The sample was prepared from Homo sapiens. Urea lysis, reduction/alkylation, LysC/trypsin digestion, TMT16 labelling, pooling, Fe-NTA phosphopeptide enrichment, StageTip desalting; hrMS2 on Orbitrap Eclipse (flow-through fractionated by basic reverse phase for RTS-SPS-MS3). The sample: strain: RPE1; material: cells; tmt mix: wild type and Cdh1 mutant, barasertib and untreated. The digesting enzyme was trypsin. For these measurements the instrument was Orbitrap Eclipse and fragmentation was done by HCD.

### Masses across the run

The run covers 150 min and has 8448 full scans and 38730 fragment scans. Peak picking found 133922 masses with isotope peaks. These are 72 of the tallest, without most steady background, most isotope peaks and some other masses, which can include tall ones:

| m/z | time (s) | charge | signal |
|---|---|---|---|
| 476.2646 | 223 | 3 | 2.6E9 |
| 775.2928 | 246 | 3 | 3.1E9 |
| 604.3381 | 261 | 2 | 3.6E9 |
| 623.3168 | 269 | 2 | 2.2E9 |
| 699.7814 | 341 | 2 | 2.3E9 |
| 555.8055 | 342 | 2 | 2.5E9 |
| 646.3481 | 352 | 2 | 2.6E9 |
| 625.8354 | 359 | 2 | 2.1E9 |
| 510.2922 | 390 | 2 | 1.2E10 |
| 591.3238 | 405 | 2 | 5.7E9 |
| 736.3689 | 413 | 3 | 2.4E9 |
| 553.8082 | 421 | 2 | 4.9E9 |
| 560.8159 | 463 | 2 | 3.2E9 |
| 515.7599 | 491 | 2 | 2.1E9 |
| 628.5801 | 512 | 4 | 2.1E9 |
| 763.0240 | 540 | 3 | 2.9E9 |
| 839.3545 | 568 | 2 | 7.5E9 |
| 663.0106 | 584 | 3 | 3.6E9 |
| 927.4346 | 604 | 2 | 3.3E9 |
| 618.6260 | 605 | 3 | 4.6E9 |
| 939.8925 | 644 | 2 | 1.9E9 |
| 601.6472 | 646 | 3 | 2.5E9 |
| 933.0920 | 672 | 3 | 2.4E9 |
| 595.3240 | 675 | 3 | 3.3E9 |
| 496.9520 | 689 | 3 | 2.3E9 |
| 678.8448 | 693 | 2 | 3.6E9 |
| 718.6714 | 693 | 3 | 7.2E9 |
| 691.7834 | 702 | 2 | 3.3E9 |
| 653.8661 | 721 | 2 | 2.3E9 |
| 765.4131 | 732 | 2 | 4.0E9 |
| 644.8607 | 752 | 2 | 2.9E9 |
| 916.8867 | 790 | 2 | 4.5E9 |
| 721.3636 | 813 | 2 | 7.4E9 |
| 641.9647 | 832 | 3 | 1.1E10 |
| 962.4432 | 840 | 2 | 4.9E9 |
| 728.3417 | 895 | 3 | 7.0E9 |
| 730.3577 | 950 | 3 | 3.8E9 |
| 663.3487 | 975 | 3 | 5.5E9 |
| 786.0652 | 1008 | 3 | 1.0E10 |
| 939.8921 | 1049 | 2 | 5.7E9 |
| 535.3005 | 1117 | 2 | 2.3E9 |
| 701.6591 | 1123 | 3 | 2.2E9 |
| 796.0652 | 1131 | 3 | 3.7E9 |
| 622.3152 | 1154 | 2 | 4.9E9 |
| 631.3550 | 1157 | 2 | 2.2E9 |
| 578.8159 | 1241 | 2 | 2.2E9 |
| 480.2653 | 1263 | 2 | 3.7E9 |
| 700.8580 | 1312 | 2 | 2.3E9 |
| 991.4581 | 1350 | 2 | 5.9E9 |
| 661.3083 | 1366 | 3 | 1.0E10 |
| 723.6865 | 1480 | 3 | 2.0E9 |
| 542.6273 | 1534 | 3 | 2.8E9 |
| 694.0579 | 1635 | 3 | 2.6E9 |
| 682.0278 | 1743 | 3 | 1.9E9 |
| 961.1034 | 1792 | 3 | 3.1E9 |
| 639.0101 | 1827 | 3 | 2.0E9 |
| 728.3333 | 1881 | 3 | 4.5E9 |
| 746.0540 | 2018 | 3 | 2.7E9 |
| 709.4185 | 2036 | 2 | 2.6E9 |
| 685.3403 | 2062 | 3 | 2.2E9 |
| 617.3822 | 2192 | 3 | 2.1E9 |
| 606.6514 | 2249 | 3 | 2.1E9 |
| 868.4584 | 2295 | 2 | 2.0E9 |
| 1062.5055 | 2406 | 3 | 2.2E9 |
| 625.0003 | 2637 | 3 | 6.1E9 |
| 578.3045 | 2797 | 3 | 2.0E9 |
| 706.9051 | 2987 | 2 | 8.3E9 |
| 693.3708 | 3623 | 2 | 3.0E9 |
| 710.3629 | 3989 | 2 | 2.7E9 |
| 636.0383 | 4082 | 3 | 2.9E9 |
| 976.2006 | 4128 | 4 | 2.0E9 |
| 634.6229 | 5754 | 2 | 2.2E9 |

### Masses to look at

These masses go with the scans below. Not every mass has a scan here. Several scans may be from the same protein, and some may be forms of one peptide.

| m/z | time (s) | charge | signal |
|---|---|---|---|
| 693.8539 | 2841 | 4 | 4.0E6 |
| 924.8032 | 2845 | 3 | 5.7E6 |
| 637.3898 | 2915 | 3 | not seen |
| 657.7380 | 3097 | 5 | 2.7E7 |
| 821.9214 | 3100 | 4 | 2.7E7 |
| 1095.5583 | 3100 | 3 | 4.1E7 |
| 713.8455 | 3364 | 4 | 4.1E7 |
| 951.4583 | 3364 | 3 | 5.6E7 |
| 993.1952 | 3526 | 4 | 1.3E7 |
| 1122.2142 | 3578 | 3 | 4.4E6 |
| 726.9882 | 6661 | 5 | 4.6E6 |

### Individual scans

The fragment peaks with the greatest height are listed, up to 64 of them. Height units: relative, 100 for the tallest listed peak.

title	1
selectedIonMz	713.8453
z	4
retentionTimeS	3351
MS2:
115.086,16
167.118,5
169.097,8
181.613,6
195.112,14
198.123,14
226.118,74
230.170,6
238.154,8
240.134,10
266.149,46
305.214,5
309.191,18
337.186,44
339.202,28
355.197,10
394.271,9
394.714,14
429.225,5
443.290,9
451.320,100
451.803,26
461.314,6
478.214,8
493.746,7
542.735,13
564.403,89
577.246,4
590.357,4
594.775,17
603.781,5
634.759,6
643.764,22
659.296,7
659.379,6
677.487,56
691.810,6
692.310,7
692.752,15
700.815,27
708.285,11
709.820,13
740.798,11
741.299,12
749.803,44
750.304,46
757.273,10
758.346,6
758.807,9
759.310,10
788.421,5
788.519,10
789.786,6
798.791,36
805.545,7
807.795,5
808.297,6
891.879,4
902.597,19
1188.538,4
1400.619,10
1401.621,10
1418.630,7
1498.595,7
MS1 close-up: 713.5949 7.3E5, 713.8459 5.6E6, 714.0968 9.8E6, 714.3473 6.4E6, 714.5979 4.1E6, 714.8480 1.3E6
Peptide matches:
- (tmtpro)-RES(ph)ES(ph)ESDETPPAAPQLIK(tmtpro): 0.99
Protein: H/ACA ribonucleoprotein complex subunit DKC1 (DKC1, O60832)
Peaks accounted for: y1 (451.32); y2 (564.40); PQ internal (226.12); y3 (677.49); PPA internal (266.15); PPAA internal (337.19); b10-H2O++ (798.79); PQL internal (339.20); y5++ (451.80); b8-H3PO4++ (643.76); y5 (902.60); b8++ (692.75); PQ-CO internal (198.12); PP internal (195.11); b4-H3PO4++ (394.71); b6-H3PO4++ (542.74); b9-H3PO4++ (708.29); y4-NH3 (788.52); b10-H3PO4++ isotope (759.31); b9++ (757.27); PAA internal (240.13); b10-H3PO4++ (758.81); y5-NH3++ (443.29); PA internal (169.10); b5-H3PO4++ (478.21); y4 (805.55); b3-H3PO4 (659.38); b1 (461.31); b10++ isotope (808.30); cleaved tag (305.21); b4-H3PO4 (788.42); PP-CO internal (167.12); b10++ (807.80); b2 (590.36)

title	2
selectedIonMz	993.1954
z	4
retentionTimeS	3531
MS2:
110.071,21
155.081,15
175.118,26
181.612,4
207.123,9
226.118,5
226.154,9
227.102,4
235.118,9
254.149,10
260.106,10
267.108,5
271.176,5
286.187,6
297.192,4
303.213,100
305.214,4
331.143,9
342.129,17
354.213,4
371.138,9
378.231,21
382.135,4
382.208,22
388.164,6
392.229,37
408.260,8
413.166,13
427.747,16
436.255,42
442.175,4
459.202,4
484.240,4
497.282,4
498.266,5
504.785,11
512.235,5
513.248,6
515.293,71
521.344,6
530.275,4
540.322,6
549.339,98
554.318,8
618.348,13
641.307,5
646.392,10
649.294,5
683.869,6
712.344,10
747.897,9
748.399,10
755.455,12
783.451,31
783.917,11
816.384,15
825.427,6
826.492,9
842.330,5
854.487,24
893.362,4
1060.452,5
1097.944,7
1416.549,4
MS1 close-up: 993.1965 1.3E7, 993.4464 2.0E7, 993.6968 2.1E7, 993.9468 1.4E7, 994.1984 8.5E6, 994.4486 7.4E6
Peptide matches: not identified

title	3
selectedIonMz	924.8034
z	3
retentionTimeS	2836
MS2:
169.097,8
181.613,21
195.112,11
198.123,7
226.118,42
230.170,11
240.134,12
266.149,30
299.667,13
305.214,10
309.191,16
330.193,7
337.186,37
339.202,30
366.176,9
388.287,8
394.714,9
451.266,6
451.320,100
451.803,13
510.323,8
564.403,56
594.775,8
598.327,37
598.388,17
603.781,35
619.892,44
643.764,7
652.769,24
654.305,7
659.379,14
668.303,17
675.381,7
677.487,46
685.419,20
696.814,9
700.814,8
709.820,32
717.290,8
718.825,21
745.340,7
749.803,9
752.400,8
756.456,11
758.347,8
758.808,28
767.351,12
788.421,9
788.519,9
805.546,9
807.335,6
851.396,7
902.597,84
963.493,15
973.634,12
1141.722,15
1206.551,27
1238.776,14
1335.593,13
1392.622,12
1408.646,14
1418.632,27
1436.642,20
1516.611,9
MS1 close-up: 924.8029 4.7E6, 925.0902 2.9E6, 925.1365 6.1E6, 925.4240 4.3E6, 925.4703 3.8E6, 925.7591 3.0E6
Compared with scan 1, this peptide measures about 79.96 Da lighter. Recurring here: scan 1's y1, y2, y3, y4, y5 and y5++. Shifted by that mass, divided by the ion's charge: scan 1's b8++ to 652.77, b9++ to 717.29.
Peptide matches:
- (tmtpro)-RES(ph)ESESDETPPAAPQLIK(tmtpro): 0.95
Protein: H/ACA ribonucleoprotein complex subunit DKC1 (DKC1, O60832)
Peaks accounted for: y1 (451.32); y5 (902.60); y2 (564.40); y3 (677.49); y9++ (619.89); PQ internal (226.12); PPAA internal (337.19); b8-H3PO4++ (603.78); PPA internal (266.15); PQL internal (339.20); b10-H2O++ (758.81); b8-H3PO4 (1206.55); b8++ (652.77); b10-H3PO4++ (718.83); b10-H3PO4 (1436.64); b9-H3PO4++ (668.30); y8 (1141.72); b3-H3PO4 (659.38); y9 (1238.78); b9-H3PO4 (1335.59); y5++ (451.80); y6 (973.63); PAA internal (240.13); b11-H3PO4++ (767.35); PP internal (195.11); cleaved tag (305.21); b4-H3PO4++ (394.71); y4 (805.55); b4-H3PO4 (788.42); y4-NH3 (788.52); b10-H2O (1516.61); PA internal (169.10); b9++ (717.29); b13-H3PO4++ (851.40); b8-H2O++ (643.76); b3-H3PO4++ (330.19); PQ-CO internal (198.12); b11-H2O++ (807.34)

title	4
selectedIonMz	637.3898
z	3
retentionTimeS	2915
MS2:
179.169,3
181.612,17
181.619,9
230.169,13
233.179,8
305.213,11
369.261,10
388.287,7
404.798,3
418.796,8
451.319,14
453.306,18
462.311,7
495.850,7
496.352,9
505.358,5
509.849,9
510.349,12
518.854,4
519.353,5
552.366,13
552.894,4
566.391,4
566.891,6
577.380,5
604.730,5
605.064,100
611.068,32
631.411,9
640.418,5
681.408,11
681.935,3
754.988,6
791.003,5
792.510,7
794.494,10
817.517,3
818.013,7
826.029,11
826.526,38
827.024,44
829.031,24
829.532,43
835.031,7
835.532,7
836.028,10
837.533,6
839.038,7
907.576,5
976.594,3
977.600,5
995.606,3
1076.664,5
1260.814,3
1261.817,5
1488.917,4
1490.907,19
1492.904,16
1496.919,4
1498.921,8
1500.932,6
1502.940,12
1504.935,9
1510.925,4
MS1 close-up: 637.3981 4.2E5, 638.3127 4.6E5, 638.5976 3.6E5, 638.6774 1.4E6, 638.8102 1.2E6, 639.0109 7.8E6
Peptide matches:
- (tmtpro)-K(tmtpro)VS(ph)IIETK(tmtpro): 0.99
Protein: Sentrin-specific protease 2 (SENP2, Q9HC62)
Peaks accounted for: b3-H3PO4++ (453.31); y1 (451.32); y2 (552.37); cleaved tag (305.21); y3 (681.41); y4 (794.49); b1++ (369.26); b4-H3PO4++ (509.85); b2++ (418.80); b5-H3PO4++ isotope (566.89); precursor-H3PO4+++ (604.73); y5 (907.58); b6-H3PO4 isotope (1261.82); b5-H3PO4++ (566.39); y6-H3PO4 (976.59); b6-H3PO4 (1260.81)

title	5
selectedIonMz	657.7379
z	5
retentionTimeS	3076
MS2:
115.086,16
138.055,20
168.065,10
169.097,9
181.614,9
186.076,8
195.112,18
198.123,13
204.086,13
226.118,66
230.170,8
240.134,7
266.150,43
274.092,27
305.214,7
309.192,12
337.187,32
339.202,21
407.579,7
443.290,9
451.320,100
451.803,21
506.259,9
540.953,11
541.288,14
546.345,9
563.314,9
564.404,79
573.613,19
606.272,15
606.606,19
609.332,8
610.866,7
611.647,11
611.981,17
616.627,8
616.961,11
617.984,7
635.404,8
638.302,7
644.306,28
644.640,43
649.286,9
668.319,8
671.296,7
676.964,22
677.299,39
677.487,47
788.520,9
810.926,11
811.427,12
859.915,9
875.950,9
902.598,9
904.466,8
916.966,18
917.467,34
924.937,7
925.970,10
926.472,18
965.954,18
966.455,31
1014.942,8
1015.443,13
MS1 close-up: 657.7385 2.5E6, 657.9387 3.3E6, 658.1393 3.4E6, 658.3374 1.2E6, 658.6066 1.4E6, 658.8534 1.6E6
Peptide matches:
- (tmtpro)-K(tmtpro)RES(ph)ES(ph)ESDETPPAAPQLIK(tmtpro): 0.40
- (tmtpro)-K(tmtpro)RES(ph)ESES(ph)DETPPAAPQLIK(tmtpro): 0.40
These differ only in where the modification sits.
Protein: H/ACA ribonucleoprotein complex subunit DKC1 (DKC1, O60832)
Peaks accounted for under the best match: y1 (451.32); y2 (564.40); y3 (677.49); PPA internal (266.15); PPAA internal (337.19); y5++ (451.80); PQL internal (339.20); b9+++ isotope (606.61); b9+++ (606.27); b11-NH3++ (1015.44); y4-NH3 (788.52); b10+++ (649.29); b4-H3PO4++ (546.35); y5 (902.60); y5-NH3++ (443.29); b9-H3PO4++ (859.92); b11-H2O++ (1014.94); PAA internal (240.13); b5-H3PO4++ (610.87); cleaved tag (305.21)

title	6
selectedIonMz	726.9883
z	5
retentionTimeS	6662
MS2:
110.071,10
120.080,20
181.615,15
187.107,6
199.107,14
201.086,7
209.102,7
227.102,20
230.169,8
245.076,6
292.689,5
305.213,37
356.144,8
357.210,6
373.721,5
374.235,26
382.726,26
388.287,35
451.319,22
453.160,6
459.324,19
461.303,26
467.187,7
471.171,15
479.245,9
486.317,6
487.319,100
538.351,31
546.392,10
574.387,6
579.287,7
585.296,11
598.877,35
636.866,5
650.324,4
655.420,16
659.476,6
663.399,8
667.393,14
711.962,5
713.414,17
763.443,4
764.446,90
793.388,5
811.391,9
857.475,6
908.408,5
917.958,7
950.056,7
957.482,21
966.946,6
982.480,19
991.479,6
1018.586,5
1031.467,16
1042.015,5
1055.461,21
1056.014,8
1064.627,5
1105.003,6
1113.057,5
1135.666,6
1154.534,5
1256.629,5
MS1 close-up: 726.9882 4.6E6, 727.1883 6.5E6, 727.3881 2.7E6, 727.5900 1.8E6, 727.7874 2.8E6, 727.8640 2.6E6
Peptide matches:
- (tmtpro)-S(ph)LPEEDVAEIQHAEEFLIK(tmtpro)PESK(tmtpro): 0.99
Protein: H/ACA ribonucleoprotein complex subunit DKC1 (DKC1, O60832)
Peaks accounted for: b2-H3PO4 (487.32); y4 (764.45); cleaved tag (305.21); y5++ (598.88); y2 (538.35); y4++ (382.73); y1 (451.32); b6 (1055.46); b6-H3PO4 (957.48); imm(F) (120.08); PE internal (227.10); b15-H3PO4++ (982.48); b4-H3PO4 (713.41); b15++ (1031.47); y6++ (655.42); PEED internal (471.17); y3 (667.39); PE-CO internal (199.11); b2 (585.30); imm(H) (110.07); IK(tmtpro) internal (546.39); b4 (811.39); b16-H3PO4++ (1056.01); PEE internal (356.14); b14-H3PO4++ (917.96); AE internal (201.09); HA internal (209.10); y11++ (950.06); HAEE internal (467.19); b14++ (966.95); LIK(tmtpro) internal (659.48); ED internal (245.08); b16++ (1105.00); b7 (1154.53); b4-H2O (793.39); y12++ (1018.59); y7++ (711.96); b9-H3PO4 (1256.63); y4-H2O++ (373.72)

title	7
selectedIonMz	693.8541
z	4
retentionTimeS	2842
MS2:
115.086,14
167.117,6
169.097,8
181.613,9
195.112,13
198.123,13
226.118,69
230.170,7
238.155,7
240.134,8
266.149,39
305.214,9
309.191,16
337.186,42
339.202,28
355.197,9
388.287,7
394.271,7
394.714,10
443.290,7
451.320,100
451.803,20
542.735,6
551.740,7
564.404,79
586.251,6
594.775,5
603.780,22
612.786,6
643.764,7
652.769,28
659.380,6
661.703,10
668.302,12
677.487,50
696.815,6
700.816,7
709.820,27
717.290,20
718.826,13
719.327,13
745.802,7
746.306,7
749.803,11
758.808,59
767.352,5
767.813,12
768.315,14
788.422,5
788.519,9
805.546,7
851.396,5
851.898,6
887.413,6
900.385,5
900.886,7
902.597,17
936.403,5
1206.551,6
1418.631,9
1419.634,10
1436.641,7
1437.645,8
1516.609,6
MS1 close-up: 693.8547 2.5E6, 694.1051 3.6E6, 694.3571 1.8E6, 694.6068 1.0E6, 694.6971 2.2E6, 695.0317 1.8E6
The same neutral mass as scan 3, at another charge and at about the same time. The peaks in common include scan 3's b8++, b9++, y1, y2, y3, y4, y5 and y5++.
Peptide matches:
- (tmtpro)-RES(ph)ESESDETPPAAPQLIK(tmtpro): 0.70
- (tmtpro)-RESES(ph)ESDETPPAAPQLIK(tmtpro): 0.20
These differ only in where the modification sits.
Protein: H/ACA ribonucleoprotein complex subunit DKC1 (DKC1, O60832)
Peaks accounted for under the best match: y1 (451.32); y2 (564.40); PQ internal (226.12); b10-H2O++ (758.81); y3 (677.49); PPAA internal (337.19); PPA internal (266.15); b8++ (652.77); PQL internal (339.20); b8-H3PO4++ (603.78); y5++ (451.80); b9++ (717.29); y5 (902.60); b10++ isotope (768.32); PP internal (195.11); b10-H3PO4++ isotope (719.33); PQ-CO internal (198.12); b10-H3PO4++ (718.83); b10++ (767.81); b9-H3PO4++ (668.30); b4-H3PO4++ (394.71); y4-NH3 (788.52); cleaved tag (305.21); b10-H3PO4 isotope (1437.65); PA internal (169.10); PAA internal (240.13); b10-H3PO4 (1436.64); y5-NH3++ (443.29); b8-H2O++ (643.76); b13++ isotope (900.89); b6++ (551.74); y4 (805.55); b10-H2O (1516.61); PP-CO internal (167.12); b13-H3PO4++ isotope (851.90); b7-H2O++ (586.25); b8-H3PO4 (1206.55); b6-H2O++ (542.74); b3-H3PO4 (659.38); b13++ (900.39); b4-H3PO4 (788.42); b13-H3PO4++ (851.40); b11-H3PO4++ (767.35)

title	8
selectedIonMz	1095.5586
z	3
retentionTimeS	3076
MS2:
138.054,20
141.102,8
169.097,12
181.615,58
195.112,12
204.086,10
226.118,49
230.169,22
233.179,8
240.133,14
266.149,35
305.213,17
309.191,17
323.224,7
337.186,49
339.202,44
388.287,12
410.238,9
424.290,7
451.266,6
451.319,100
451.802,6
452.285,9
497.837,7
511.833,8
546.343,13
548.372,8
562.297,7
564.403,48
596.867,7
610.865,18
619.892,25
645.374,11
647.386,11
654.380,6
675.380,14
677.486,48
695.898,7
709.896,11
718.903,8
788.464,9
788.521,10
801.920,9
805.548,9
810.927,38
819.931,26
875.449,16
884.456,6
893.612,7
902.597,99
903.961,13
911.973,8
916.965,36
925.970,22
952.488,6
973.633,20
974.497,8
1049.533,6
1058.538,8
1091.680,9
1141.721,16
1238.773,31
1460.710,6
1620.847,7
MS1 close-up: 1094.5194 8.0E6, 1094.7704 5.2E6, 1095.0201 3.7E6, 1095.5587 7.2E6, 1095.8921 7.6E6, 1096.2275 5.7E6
Compared with scan 1, this peptide measures about 432.30 Da heavier. The peaks in common include that scan's y1, y2, y3, y4, y5 and y5++. Shifted by that mass: scan 1's b1 to 893.61 (b2 here).
Peptide matches:
- (tmtpro)-K(tmtpro)RES(ph)ESESDET(ph)PPAAPQLIK(tmtpro): 0.99
Protein: H/ACA ribonucleoprotein complex subunit DKC1 (DKC1, O60832)
Peaks accounted for: y1 (451.32); y5 (902.60); PPAA internal (337.19); PQ internal (226.12); y2 (564.40); y3 (677.49); PQL internal (339.20); PPA internal (266.15); y9 (1238.77); b9-H3PO4++ (819.93); y9++ (619.89); y6 (973.63); b5-H3PO4++ (610.87); cleaved tag (305.21); y8 (1141.72); PAA internal (240.13); b4-H3PO4++ (546.34); PA internal (169.10); PP internal (195.11); y4-NH3 (788.52); PQLI internal (452.29); y4 (805.55); APQL internal (410.24); b4-H3PO4 (1091.68); b3++ (511.83); b7-H3PO4++ (718.90); PA-CO internal (141.10); PPAAPQ internal (562.30); b2 (893.61); y5++ (451.80); b10-H3PO4++ (884.46); b6-H3PO4++ (654.38)

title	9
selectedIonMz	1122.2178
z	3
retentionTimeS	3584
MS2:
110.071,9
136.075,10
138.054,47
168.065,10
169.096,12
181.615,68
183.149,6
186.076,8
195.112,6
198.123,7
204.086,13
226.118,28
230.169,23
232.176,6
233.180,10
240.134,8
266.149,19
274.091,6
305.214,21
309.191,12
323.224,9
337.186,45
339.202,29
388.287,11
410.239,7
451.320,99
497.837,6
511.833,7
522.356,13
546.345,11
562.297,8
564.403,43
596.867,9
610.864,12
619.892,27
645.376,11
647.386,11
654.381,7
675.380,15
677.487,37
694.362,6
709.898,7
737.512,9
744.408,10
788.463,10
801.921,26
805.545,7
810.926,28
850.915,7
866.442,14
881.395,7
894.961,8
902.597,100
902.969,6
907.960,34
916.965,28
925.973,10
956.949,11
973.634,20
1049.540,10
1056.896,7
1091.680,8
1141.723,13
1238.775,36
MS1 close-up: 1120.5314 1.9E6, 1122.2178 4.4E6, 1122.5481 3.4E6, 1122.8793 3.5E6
Peptide matches:
- (tmtpro)-K(tmtpro)RES(ph)ESES(ph)DET(ph)PPAAPQLIK(tmtpro): 0.45
- (tmtpro)-K(tmtpro)RES(ph)ES(ph)ESDET(ph)PPAAPQLIK(tmtpro): 0.25
- (tmtpro)-K(tmtpro)RES(ph)ES(ph)ES(ph)DETPPAAPQLIK(tmtpro): 0.25
These differ only in where the modification sits.
Protein: H/ACA ribonucleoprotein complex subunit DKC1 (DKC1, O60832)
Peaks accounted for under the best match: y5 (902.60); y1 (451.32); PPAA internal (337.19); y2 (564.40); y3 (677.49); y9 (1238.78); PQL internal (339.20); y9++ (619.89); cleaved tag (305.21); y6 (973.63); PPA internal (266.15); y8 (1141.72); b5-H3PO4++ (610.86); b4-H3PO4++ (546.35); b1 (737.51); PPAAPQ internal (562.30); PAA internal (240.13); b4-H3PO4 (1091.68); b3++ (511.83); y4 (805.55); b6-H3PO4++ (654.38); APQL internal (410.24); b6-H2O++ (694.36)

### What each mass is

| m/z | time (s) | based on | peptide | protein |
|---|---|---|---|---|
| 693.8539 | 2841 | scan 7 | (tmtpro)-RES(ph)ESESDETPPAAPQLIK(tmtpro) (site uncertain) | DKC1 |
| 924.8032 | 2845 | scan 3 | (tmtpro)-RES(ph)ESESDETPPAAPQLIK(tmtpro) | DKC1 |
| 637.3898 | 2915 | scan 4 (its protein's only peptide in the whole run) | (tmtpro)-K(tmtpro)VS(ph)IIETK(tmtpro) | SENP2 (rests on one peptide) |
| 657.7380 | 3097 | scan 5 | (tmtpro)-K(tmtpro)RES(ph)ES(ph)ESDETPPAAPQLIK(tmtpro) (site uncertain) | DKC1 |
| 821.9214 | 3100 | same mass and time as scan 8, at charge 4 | (tmtpro)-K(tmtpro)RES(ph)ESESDET(ph)PPAAPQLIK(tmtpro) | DKC1 |
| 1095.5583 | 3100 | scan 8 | (tmtpro)-K(tmtpro)RES(ph)ESESDET(ph)PPAAPQLIK(tmtpro) | DKC1 |
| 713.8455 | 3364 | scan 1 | (tmtpro)-RES(ph)ES(ph)ESDETPPAAPQLIK(tmtpro) | DKC1 |
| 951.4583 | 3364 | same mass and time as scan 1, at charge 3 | (tmtpro)-RES(ph)ES(ph)ESDETPPAAPQLIK(tmtpro) | DKC1 |
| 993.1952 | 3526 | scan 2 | not assigned | - |
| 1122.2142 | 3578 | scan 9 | (tmtpro)-K(tmtpro)RES(ph)ESES(ph)DET(ph)PPAAPQLIK(tmtpro) (site uncertain) | DKC1 |
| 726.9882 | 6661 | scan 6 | (tmtpro)-S(ph)LPEEDVAEIQHAEEFLIK(tmtpro)PESK(tmtpro) | DKC1 |

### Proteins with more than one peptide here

- Scans 1, 3, 5, 6, 7, 8 and 9: 3 peptides of H/ACA ribonucleoprotein complex subunit DKC1 (DKC1, O60832). These scans cover residues 21-43 and 448-467 of its 514 residues.